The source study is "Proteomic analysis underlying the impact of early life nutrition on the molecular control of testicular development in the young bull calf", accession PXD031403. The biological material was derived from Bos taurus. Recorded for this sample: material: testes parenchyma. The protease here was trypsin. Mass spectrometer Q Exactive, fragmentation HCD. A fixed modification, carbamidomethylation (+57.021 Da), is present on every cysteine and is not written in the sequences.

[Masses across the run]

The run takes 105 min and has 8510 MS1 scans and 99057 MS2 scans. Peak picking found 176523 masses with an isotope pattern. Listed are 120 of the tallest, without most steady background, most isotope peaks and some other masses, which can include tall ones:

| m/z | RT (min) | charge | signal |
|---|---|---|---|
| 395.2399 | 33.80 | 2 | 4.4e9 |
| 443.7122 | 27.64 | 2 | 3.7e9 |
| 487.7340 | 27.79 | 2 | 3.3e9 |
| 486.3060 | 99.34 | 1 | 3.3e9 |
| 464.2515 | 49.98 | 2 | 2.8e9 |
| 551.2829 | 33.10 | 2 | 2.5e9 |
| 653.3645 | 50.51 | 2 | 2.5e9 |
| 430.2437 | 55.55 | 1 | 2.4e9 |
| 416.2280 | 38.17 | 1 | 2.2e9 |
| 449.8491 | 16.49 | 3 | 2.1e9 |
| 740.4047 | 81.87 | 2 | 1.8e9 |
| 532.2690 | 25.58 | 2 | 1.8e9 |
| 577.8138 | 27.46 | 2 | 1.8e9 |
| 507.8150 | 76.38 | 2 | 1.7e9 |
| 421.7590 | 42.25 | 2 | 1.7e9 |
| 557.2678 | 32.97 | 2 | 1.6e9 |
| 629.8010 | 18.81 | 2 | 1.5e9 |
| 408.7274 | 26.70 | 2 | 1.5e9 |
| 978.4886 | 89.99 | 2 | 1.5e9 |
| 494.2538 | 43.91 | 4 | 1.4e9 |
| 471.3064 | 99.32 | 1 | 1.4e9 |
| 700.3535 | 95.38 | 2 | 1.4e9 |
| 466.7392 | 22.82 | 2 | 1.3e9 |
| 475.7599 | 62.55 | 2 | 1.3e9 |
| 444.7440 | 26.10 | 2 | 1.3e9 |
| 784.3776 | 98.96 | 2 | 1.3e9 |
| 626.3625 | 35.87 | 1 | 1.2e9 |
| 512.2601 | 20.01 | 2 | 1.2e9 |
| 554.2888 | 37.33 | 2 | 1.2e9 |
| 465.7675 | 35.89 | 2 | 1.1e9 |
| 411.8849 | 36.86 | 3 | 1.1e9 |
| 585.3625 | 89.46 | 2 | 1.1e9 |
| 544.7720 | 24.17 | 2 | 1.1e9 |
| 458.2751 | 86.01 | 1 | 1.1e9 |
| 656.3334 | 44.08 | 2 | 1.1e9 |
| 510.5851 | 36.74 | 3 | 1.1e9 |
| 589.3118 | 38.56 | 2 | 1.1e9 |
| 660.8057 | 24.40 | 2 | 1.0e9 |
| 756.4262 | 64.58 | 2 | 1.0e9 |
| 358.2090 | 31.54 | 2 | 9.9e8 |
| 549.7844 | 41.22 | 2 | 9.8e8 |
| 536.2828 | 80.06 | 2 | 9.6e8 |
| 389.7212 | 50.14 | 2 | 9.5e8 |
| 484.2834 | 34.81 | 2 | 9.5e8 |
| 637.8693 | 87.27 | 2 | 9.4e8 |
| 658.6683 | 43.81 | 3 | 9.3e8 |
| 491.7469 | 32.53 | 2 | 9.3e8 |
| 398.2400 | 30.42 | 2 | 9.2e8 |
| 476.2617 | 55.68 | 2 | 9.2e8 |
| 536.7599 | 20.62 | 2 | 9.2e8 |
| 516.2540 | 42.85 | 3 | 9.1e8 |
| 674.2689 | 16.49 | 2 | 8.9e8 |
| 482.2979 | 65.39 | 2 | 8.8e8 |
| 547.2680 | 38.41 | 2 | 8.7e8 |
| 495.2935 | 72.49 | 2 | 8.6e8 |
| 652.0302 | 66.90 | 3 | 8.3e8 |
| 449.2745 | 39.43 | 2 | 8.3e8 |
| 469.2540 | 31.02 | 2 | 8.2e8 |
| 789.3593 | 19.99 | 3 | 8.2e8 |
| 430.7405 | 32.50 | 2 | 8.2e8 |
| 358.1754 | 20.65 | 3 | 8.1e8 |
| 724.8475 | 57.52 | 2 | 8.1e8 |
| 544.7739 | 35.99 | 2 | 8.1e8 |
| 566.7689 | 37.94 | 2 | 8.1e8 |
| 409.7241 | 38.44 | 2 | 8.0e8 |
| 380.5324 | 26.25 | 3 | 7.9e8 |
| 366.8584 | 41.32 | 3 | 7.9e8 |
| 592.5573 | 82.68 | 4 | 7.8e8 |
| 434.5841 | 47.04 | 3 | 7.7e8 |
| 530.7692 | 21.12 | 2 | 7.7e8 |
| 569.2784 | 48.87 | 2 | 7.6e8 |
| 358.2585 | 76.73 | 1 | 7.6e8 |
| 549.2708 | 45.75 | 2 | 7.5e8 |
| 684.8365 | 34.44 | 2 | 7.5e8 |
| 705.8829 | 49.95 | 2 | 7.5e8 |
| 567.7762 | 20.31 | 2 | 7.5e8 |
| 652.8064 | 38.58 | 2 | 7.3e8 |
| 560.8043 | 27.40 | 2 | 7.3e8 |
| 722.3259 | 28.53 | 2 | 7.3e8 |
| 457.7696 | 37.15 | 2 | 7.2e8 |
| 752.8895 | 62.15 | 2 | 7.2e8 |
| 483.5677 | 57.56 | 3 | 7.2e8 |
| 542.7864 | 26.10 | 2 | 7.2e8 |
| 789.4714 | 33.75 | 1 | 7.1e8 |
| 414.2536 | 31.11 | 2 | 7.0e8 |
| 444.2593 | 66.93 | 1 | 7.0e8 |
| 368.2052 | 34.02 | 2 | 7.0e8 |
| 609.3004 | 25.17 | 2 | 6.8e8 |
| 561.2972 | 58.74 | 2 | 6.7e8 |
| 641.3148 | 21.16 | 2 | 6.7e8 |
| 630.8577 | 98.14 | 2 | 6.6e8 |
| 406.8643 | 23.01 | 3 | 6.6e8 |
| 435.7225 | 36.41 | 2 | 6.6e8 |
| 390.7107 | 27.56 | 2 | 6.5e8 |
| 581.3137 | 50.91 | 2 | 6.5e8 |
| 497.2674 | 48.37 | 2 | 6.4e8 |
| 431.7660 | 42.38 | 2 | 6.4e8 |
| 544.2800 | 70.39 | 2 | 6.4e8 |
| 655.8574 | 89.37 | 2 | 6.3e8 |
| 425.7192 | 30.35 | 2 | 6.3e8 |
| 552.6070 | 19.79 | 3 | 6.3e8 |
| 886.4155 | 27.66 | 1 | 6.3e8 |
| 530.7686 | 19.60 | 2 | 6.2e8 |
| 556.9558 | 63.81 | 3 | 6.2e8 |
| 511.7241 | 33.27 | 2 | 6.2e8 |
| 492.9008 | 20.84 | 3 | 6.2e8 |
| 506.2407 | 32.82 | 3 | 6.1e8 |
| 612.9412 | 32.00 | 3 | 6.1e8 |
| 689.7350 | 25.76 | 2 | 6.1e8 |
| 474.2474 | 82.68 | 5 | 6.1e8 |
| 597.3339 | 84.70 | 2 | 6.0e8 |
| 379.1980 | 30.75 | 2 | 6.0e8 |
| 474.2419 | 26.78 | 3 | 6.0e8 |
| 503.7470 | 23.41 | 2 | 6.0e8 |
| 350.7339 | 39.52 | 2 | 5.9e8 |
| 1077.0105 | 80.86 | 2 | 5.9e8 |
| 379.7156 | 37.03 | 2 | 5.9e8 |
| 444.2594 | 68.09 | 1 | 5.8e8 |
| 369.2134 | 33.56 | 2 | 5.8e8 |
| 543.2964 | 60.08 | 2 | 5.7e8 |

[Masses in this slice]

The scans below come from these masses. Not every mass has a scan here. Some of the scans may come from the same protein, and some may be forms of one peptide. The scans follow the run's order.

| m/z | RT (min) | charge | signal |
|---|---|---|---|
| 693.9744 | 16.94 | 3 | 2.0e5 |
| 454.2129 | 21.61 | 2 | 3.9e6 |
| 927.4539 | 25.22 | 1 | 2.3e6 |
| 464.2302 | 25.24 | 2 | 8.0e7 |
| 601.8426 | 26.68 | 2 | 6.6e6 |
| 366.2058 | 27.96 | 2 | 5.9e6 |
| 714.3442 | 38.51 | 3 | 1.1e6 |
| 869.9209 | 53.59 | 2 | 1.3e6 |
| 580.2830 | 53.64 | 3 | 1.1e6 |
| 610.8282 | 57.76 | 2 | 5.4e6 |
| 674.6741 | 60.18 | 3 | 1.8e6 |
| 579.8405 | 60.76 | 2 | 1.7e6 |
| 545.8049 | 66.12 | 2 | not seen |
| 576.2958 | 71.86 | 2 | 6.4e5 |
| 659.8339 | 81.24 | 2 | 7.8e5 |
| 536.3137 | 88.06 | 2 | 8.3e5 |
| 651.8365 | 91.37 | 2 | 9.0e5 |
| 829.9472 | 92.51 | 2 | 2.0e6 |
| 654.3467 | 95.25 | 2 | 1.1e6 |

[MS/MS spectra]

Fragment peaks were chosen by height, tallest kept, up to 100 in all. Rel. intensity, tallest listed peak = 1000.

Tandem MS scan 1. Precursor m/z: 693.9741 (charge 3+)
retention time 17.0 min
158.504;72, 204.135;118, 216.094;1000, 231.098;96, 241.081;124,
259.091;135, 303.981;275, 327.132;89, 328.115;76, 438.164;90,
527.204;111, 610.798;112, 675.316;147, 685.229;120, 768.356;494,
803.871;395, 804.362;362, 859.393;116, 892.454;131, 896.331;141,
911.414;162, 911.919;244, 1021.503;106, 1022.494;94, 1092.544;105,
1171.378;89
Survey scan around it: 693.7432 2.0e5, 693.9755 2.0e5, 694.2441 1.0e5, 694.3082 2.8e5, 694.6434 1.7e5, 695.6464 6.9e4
Best match: EESQAGEEGAAEGTSETNKR
Assignment confidence: 90%
Protein: Phosphoprotein membrane anchor with glycosphingolipid microdomains 1 (PAG1, F1MQC1)
Fragment ions:
mz,ion
892.454,y8
1021.503,y9
1092.544,y10
610.798,y12^2
675.316,y13^2
768.356,y15^2
803.871,y16^2
911.414,y18^2
259.091,b2
859.393,y17-NH3^2
241.081,b2-H2O
328.115,b3-H2O
527.204,b5-H2O
231.098,a2
911.919,y18^2 13C

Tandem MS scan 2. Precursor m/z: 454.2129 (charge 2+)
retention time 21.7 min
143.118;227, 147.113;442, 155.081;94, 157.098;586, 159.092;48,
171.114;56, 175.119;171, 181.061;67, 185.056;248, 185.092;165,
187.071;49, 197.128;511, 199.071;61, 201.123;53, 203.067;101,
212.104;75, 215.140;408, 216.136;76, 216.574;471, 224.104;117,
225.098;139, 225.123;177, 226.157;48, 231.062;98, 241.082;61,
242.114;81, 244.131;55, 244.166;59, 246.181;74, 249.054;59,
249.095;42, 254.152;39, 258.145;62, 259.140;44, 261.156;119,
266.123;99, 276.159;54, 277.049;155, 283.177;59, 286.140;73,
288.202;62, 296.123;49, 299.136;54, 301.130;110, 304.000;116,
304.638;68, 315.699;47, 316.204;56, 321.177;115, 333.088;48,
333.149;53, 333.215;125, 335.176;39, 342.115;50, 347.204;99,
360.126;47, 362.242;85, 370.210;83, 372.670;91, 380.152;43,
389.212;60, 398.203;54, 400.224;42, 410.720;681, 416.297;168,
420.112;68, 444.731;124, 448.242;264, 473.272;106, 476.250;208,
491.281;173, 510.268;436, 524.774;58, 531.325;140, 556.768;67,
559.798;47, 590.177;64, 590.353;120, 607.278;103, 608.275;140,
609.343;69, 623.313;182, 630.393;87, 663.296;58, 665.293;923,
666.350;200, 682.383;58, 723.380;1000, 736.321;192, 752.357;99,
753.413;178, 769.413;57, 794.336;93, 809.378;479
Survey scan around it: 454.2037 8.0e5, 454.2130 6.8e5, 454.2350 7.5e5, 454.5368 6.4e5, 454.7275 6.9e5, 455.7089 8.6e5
Best match: ELGCDSVK
Assignment confidence: 99%
Protein: protein-ribulosamine 3-kinase (FN3KRP, Q0P592)
Fragment ions:
mz,ion
147.113,y1
246.181,y2
333.215,y3
448.242,y4
608.275,y5
304.638,y5^2
665.293,y6
333.149,y6^2
296.123,y5-NH3^2
225.123,b2-H2O
215.140,a2
Probable second peptide in the scan: VGEFSGANK, charge 2, m/z 454.73; its peaks: b2 157.098, y2 261.156, b3 286.140, y4 389.212, y5 476.250, y6 623.313, y7 752.357, y8 809.378

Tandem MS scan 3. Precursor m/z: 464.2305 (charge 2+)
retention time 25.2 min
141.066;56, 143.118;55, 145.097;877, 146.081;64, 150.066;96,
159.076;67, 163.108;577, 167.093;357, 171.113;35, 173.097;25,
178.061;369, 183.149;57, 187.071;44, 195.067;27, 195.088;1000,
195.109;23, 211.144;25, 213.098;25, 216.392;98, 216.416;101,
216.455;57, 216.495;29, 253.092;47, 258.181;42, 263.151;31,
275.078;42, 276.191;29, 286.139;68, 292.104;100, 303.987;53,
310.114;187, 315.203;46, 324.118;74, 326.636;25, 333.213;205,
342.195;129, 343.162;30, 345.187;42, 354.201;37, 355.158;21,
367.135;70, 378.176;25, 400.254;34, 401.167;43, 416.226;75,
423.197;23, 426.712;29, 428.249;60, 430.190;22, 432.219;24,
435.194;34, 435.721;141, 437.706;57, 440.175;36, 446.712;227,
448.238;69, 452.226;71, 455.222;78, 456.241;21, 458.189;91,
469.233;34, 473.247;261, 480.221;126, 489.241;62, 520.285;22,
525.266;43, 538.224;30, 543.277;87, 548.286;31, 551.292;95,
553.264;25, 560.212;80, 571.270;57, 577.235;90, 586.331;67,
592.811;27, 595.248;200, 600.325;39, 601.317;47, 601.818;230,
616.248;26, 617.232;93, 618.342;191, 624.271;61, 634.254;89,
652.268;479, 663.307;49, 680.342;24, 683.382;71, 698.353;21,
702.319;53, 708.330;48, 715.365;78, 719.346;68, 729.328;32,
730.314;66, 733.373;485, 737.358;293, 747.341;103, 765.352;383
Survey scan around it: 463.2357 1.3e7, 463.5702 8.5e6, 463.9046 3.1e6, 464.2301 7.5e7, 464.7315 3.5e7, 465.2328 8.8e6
Best match: EDPLGPSGR
Assignment confidence: 90%
Protein: UPF0449 protein C19orf25 homolog (Q1LZF3)
Fragment ions:
mz,ion
416.226,y4
473.247,y5
586.331,y6
683.382,y7
342.195,y7^2
324.118,b3-H2O

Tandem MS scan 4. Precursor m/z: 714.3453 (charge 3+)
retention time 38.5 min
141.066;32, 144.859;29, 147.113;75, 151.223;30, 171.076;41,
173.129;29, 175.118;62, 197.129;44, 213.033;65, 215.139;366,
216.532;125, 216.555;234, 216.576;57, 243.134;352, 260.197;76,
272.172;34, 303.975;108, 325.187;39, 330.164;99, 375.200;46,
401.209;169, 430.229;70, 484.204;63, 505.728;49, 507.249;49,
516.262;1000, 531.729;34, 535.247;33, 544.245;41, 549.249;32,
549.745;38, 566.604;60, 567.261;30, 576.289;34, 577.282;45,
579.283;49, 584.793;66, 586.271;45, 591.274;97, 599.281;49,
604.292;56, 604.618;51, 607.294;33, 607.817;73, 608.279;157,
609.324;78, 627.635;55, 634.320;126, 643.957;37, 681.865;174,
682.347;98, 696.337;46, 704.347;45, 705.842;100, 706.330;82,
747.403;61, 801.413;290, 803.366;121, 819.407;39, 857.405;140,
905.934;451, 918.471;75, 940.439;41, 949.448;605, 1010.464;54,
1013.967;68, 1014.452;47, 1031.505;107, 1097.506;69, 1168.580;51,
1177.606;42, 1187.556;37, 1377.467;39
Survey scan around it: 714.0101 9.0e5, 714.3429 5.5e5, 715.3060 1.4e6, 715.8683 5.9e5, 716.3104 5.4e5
Best match: LESPGSRPEQEEPLTDAER picked at isotope +1
Assignment confidence: 99%
Protein: Tight junction associated protein 1 (TJAP1, A0A3Q1M4E6)
Fragment ions:
mz,ion
175.118,y1
375.200,y3
591.274,y5
801.413,y7
401.209,y7^2
1187.556,y10
857.405,y15^2
905.934,y16^2
604.292,y16^3
949.448,y17^2
1013.967,y18^2
243.134,b2
330.164,b3
940.439,y17-H2O^2
215.139,a2
484.204,PEQE internal

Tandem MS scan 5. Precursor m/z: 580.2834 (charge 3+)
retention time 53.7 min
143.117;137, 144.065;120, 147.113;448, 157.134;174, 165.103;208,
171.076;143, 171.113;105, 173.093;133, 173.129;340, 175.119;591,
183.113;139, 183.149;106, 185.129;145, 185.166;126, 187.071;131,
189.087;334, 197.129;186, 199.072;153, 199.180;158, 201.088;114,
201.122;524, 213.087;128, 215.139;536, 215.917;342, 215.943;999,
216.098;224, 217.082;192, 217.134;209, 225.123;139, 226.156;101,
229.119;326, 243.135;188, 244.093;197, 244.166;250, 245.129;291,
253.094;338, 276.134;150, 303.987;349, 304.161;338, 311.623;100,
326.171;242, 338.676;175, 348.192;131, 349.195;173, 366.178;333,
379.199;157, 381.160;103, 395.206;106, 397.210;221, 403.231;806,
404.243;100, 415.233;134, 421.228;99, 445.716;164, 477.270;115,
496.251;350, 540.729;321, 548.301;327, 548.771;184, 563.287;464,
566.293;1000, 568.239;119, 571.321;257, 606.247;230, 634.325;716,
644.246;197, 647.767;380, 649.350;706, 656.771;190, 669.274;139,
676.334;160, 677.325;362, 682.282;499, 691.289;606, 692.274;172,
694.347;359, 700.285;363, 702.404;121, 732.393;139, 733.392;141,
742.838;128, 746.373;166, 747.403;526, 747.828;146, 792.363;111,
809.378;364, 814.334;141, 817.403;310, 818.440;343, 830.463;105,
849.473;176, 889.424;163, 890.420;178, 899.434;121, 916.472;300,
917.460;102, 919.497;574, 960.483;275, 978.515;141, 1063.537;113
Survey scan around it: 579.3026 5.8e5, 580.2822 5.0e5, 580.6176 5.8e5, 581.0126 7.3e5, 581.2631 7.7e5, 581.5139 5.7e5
Best match: DTDASTAVETVTAASATK
Assignment confidence: 90%
Protein: Zinc finger protein 638 (ZNF638, A0AAA9TB71)
Fragment ions:
mz,ion
147.113,y1
477.270,y5
548.301,y6
649.350,y7
849.473,y9
978.515,y10
217.082,b2
960.483,y10-H2O
566.293,y12-NH3^2
199.072,b2-H2O
644.246,b7-H2O
189.087,a2

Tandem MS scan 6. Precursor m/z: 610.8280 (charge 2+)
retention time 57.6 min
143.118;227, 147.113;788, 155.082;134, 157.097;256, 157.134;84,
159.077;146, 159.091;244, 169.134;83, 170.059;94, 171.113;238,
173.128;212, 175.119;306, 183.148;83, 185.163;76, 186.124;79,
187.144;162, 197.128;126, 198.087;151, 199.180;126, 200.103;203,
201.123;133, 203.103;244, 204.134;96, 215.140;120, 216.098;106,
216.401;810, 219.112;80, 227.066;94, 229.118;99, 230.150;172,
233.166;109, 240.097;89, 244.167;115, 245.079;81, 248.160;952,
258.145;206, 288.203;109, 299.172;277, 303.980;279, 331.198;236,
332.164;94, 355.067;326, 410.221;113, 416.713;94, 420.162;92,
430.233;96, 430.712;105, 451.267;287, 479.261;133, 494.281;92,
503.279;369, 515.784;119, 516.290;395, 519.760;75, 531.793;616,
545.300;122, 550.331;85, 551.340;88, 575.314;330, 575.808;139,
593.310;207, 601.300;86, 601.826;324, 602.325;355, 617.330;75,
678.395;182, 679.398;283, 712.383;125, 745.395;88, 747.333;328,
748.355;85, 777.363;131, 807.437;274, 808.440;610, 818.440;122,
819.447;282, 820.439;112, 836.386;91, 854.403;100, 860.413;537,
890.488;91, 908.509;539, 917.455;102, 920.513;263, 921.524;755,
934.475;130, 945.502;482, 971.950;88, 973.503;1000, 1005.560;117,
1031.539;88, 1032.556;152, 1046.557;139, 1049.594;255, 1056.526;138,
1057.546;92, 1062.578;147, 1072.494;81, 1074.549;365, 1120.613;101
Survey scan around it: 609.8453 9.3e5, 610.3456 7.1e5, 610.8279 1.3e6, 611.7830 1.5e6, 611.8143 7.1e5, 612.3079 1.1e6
Best match: none found
Part of the spectrum fits: VAQLEQVYIR, charge 2, m/z 609.85; its peaks: b2 171.113, y1 175.119, y2 288.203, b3 299.172, y3 451.267, y4 550.331, y5 678.395, y6 807.437

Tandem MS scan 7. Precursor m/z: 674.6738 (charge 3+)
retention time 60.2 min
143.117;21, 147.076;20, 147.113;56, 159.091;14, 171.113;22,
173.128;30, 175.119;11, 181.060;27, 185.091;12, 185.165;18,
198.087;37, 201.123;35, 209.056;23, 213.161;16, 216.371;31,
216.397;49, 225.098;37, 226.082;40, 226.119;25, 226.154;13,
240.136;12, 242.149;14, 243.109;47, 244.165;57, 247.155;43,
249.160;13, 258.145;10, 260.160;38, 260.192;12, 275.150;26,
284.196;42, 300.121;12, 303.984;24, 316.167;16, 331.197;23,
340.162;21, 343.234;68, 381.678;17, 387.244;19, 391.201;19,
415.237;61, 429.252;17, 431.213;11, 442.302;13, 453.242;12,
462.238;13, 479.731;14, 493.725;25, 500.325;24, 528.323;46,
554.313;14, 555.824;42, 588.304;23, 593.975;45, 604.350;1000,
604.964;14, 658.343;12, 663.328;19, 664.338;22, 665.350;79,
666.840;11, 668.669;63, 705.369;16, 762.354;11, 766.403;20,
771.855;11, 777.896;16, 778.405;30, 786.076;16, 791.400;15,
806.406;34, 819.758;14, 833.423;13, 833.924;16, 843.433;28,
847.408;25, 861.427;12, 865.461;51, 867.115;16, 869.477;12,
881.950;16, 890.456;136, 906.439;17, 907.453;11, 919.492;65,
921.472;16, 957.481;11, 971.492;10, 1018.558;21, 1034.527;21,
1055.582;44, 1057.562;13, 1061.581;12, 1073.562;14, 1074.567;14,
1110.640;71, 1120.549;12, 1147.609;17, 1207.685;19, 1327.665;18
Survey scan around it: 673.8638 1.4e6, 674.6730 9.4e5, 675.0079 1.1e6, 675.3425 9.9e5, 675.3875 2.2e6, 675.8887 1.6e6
Best match: QNPQNIGDHVLTCTLSPK
Assignment confidence: 99%
Protein: Zinc finger protein 638 (ZNF638, A0AAA9TB71)
Fragment ions:
mz,ion
147.113,y1
244.165,y2
331.197,y3
806.406,y7
919.492,y8
1018.558,y9
1327.665,y12
664.338,y12^2
777.896,y14^2
890.456,y16^2
593.975,y16^3
243.109,b2
340.162,b3
226.154,y2-H2O
833.423,y15-NH3^2
881.950,y16-NH3^2
225.098,b2-H2O
226.082,b2-NH3
493.725,b9-H2O^2
668.669,precursor-H2O^3
453.242,PQNI internal
778.405,y14^2 13C
833.924,y15-NH3^2 13C

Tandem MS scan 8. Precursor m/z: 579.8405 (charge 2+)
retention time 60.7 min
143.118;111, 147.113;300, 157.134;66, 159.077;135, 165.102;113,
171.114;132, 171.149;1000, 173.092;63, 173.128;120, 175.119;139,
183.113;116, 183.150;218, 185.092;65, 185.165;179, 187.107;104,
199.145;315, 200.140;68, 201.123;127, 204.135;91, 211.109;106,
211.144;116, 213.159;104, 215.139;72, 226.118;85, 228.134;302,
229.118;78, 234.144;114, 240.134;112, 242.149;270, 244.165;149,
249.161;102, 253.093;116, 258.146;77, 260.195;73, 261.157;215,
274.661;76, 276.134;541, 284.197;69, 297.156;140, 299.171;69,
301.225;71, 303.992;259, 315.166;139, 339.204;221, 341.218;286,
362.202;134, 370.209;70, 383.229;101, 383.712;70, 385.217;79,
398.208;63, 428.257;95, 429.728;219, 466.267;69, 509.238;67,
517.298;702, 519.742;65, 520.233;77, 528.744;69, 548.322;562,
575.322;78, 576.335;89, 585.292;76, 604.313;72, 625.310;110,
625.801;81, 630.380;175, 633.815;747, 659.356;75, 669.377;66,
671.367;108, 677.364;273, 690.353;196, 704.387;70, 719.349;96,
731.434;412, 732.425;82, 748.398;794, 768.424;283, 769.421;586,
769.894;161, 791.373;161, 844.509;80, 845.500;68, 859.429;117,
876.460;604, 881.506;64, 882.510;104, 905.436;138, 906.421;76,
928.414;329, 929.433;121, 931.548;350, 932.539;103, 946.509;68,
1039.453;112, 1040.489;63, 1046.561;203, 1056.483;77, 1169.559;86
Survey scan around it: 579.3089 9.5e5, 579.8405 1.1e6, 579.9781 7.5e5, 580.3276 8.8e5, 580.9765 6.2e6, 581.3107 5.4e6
Best match: LNSLTIPSVSK
Assignment confidence: 99%
Protein: Guided entry of tail-anchored proteins factor (CAMLG, Q32LF9)
Fragment ions:
mz,ion
147.113,y1
234.144,y2
517.298,y5
630.380,y6
731.434,y7
844.509,y8
931.548,y9
228.134,b2
315.166,b3
211.109,b2-NH3
297.156,b3-H2O
200.140,a2
Probable second peptide in the scan: LGIQAEPLYR, charge 2, m/z 580.33; its peaks: b2 171.114, y1 175.119, b3 284.197, y4 548.322, y5 677.364, y6 748.398, y7 876.460, y9 1046.561

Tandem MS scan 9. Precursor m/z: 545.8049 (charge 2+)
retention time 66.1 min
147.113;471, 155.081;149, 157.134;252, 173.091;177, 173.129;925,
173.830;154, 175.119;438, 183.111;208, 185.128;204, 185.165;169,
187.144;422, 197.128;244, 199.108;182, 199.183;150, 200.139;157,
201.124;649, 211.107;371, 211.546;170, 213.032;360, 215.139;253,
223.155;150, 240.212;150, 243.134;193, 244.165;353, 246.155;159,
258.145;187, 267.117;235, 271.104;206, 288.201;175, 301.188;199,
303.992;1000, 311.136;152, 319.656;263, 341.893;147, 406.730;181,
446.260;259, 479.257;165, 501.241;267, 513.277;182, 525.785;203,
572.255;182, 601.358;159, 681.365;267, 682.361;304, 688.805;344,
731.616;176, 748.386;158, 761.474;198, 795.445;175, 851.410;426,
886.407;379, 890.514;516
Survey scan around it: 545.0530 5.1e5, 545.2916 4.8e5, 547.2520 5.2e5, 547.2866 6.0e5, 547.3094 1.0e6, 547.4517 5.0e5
Best match: unassigned

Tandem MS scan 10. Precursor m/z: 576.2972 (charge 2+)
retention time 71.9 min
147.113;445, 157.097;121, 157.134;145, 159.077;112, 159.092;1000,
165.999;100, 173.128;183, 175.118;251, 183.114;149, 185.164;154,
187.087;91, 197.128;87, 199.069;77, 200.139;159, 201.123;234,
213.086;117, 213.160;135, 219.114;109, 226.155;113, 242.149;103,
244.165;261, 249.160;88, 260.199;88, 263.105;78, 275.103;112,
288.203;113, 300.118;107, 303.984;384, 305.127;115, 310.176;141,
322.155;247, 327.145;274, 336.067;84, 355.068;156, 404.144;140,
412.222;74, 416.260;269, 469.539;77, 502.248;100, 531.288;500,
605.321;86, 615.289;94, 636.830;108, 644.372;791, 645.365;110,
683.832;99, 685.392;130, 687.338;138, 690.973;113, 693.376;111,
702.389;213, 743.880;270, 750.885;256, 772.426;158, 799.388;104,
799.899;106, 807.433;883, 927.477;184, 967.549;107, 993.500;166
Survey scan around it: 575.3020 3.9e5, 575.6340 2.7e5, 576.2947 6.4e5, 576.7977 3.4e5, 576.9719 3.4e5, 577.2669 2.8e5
Best match: GTWYLDQIR
Assignment confidence: 99%
Protein: Arylamine N-acetyltransferase 1 (NAT1, Q1JPA6)
Fragment ions:
mz,ion
175.118,y1
288.203,y2
416.260,y3
531.288,y4
644.372,y5
807.433,y6
159.077,b2
327.145,b3-H2O
159.092,Imm-W

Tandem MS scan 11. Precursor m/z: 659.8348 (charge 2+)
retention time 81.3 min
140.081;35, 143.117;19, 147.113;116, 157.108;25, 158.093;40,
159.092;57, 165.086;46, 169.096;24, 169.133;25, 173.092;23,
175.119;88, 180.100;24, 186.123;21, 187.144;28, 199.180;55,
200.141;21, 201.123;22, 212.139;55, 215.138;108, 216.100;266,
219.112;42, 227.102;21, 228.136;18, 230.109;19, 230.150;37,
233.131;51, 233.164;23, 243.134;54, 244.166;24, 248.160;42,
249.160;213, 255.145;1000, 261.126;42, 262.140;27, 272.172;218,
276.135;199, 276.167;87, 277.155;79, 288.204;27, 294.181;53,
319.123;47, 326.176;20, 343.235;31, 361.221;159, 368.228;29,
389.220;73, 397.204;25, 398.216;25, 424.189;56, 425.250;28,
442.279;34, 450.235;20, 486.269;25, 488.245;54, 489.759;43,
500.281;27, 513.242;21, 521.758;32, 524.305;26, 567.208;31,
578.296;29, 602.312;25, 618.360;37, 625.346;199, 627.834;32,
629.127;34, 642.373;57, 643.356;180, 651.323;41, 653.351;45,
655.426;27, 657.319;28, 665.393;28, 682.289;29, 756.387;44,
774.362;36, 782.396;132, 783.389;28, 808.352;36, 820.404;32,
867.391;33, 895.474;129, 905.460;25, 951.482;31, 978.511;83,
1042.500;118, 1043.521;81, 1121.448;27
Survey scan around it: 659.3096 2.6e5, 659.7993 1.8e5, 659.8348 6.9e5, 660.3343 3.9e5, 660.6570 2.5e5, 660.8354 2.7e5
Best match: YLM(+15.99)IEEYLTK
Assignment confidence: 99%
Protein: BAG family molecular chaperone regulator 3 (BAG3, F1MIU2)
Fragment ions:
mz,ion
147.113,y1
248.160,y2
524.305,y4
653.351,y5
782.396,y6
895.474,y7
1042.500,y8
521.758,y8^2
578.296,y9^2
277.155,b2
424.189,b3
230.150,y2-H2O
343.235,y3-H2O
978.511,y8-CH4SO
489.759,y8-CH4SO^2
513.242,y8-NH3^2
249.160,a2
627.834,precursor-CH4SO^2
651.323,precursor-NH3^2

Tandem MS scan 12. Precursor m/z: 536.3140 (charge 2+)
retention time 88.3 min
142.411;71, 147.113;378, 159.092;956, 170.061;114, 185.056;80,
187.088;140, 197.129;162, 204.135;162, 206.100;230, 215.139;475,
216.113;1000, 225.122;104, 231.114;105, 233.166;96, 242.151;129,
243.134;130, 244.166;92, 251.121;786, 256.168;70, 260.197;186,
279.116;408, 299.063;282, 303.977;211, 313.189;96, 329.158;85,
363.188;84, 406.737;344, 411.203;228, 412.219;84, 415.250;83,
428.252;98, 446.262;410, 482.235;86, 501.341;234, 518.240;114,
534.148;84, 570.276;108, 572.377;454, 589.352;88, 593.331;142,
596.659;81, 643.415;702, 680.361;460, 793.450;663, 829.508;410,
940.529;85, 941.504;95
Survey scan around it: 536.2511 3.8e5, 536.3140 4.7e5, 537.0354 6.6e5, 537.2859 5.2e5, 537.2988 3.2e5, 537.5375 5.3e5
Best match: ELWAALQLK
Assignment confidence: 99%
Protein: protein-ribulosamine 3-kinase (FN3KRP, Q0P592)
Fragment ions:
mz,ion
147.113,y1
260.197,y2
501.341,y4
572.377,y5
643.415,y6
415.250,y7^2
243.134,b2
406.737,y7-NH3^2
225.122,b2-H2O
411.203,b3-H2O
482.235,b4-H2O
215.139,a2
242.151,LQ internal
256.168,AAL internal
313.189,ALQ internal
159.092,Imm-W
Probable second peptide in the scan: MFLSFPTTK, charge 2, m/z 536.28; its peaks: b2 279.116, y4 446.262, y5 593.331, y6 680.361, y7 793.450

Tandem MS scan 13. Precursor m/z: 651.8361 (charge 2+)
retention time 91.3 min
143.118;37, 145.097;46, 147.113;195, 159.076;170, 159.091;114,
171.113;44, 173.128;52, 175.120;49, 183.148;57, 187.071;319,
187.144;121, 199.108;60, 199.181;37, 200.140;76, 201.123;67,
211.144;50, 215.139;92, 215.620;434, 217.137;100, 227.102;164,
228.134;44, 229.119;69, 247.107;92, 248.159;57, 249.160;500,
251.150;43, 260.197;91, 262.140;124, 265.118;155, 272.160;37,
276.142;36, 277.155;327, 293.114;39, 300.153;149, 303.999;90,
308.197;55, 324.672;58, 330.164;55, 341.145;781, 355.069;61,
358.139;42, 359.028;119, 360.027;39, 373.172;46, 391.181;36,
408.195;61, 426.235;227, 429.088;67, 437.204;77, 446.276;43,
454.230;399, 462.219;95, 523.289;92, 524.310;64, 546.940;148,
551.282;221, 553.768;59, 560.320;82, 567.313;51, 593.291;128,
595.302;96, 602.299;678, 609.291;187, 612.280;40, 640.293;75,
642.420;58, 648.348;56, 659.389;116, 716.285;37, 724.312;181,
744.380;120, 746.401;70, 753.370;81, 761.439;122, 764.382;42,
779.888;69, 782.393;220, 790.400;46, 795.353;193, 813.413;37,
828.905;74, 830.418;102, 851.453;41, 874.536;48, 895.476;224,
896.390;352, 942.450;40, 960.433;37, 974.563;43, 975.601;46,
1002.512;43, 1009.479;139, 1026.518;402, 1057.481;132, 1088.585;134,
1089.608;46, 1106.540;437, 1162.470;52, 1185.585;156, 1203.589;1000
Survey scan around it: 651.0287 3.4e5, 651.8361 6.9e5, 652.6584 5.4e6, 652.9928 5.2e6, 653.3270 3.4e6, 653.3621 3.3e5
Against scan 11, this peptide measures about 16.00 Da lighter. Shared peaks include that scan's b2, y1, y2, y4, y6 and y7. Shifted by that mass: that scan's b3 to 408.195, y8 to 1026.518.
Best match: YLMIEEYLTK
Assignment confidence: 99%
Protein: BAG family molecular chaperone regulator 3 (BAG3, F1MIU2)
Fragment ions:
mz,ion
147.113,y1
248.159,y2
524.310,y4
782.393,y6
895.476,y7
1026.518,y8
277.155,b2
408.195,b3
764.382,y6-H2O
249.160,a2
Probable second peptide in the scan: DAIPENLPPLTADFAEDK, charge 3, m/z 652.66; its peaks: b2 187.071, y2 262.140, b3 300.153, y3 391.181, y4 462.219, y5 609.291, b6 640.293, y6 724.312, y7 795.353, y9 1009.479, y10 1106.540, y11 1203.589

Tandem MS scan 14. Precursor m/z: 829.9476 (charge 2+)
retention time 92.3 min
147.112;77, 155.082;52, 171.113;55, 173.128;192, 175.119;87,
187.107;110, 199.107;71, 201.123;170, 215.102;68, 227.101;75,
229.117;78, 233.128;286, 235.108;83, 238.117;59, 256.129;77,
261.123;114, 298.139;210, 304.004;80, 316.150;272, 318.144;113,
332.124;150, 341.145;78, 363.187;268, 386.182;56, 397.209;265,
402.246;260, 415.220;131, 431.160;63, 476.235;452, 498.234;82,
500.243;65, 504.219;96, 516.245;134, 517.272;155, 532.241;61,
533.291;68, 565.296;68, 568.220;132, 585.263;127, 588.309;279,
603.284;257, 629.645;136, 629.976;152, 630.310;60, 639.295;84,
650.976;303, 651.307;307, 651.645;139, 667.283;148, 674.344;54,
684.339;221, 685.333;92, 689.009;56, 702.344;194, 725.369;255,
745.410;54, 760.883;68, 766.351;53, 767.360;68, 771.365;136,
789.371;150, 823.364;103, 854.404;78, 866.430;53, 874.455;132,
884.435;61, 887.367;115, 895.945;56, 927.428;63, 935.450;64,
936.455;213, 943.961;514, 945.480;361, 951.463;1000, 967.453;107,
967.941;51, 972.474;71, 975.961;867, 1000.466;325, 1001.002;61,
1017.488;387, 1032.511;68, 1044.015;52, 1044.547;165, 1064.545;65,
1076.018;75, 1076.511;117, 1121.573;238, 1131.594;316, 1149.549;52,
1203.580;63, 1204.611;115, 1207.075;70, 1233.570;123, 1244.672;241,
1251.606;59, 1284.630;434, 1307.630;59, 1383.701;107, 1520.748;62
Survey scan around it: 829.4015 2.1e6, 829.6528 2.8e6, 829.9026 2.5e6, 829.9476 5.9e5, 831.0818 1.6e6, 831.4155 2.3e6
Best match: DVTVLSVAEEQDLLK
Assignment confidence: 99%
Protein: Zinc finger protein 638 (ZNF638, A0AAA9TB71)
Fragment ions:
mz,ion
147.112,y1
745.410,y6
874.455,y7
945.480,y8
1044.547,y9
1131.594,y10
1244.672,y11
215.102,b2
316.150,b3
415.220,b4
298.139,b3-H2O
397.209,b4-H2O
187.107,a2

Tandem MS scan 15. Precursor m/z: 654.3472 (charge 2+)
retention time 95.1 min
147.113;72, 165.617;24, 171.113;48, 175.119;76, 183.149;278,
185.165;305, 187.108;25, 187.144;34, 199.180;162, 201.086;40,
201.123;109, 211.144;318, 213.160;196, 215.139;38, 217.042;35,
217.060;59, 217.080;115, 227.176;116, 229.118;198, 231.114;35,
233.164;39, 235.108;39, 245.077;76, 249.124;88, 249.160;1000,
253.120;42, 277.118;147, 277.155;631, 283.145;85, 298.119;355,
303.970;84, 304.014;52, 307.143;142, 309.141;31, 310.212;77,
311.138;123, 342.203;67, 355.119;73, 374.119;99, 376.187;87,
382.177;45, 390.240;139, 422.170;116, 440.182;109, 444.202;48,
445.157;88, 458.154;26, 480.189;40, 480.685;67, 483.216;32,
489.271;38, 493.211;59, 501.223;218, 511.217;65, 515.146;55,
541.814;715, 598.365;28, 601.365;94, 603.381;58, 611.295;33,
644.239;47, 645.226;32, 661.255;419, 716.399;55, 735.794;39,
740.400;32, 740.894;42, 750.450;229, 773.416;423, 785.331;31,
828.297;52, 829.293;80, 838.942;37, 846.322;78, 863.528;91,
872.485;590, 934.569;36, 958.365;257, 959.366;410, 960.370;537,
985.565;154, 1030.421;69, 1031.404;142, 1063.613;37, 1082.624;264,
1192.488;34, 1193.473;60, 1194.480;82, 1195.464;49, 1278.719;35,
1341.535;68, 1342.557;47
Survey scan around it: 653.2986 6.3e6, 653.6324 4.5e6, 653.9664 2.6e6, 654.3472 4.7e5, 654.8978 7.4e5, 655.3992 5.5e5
Best match: DEEAIFTTLIR
Assignment confidence: 90%
Protein: Zinc finger protein 638 (ZNF638, A0AAA9TB71)
Fragment ions:
mz,ion
175.119,y1
603.381,y5
750.450,y6
863.528,y7
934.569,y8
1063.613,y9
245.077,b2
374.119,b3
445.157,b4
217.080,a2

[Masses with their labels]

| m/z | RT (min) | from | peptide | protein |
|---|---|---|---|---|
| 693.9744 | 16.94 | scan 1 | EESQAGEEGAAEGTSETNKR | PAG1 |
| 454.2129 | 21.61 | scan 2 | ELGCDSVK | FN3KRP |
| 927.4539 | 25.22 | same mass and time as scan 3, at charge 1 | EDPLGPSGR | UPF0449 protein C19orf25 homolog (Q1LZF3) |
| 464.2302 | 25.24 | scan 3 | EDPLGPSGR | UPF0449 protein C19orf25 homolog (Q1LZF3) |
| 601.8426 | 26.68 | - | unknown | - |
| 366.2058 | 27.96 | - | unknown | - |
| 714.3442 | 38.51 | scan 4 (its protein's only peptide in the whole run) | LESPGSRPEQEEPLTDAER picked at isotope +1 | TJAP1 (rests on one peptide) |
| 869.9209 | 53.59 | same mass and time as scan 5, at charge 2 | DTDASTAVETVTAASATK | ZNF638 |
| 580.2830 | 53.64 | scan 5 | DTDASTAVETVTAASATK | ZNF638 |
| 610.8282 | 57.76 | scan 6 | unknown | - |
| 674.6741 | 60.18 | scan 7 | QNPQNIGDHVLTCTLSPK | ZNF638 |
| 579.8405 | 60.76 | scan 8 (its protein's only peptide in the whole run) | LNSLTIPSVSK | CAMLG (rests on one peptide) |
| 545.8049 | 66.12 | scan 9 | unknown | - |
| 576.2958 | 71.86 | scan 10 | GTWYLDQIR | NAT1 |
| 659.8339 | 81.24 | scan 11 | YLM(+15.99)IEEYLTK | BAG3 |
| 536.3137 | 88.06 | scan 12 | ELWAALQLK | FN3KRP |
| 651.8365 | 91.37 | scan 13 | YLMIEEYLTK | BAG3 |
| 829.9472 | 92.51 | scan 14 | DVTVLSVAEEQDLLK | ZNF638 |
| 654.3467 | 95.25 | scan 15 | DEEAIFTTLIR | ZNF638 |

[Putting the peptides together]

- Scans 2 and 12: 2 peptides of protein-ribulosamine 3-kinase (FN3KRP, Q0P592). These scans cover residues 8-15 and 191-199 of its 309 residues.
- Scans 5, 7, 14 and 15: 4 peptides of Zinc finger protein 638 (ZNF638, A0AAA9TB71). These scans cover residues 914-931, 1121-1131, 1201-1218 and 1796-1810 of its 2108 residues.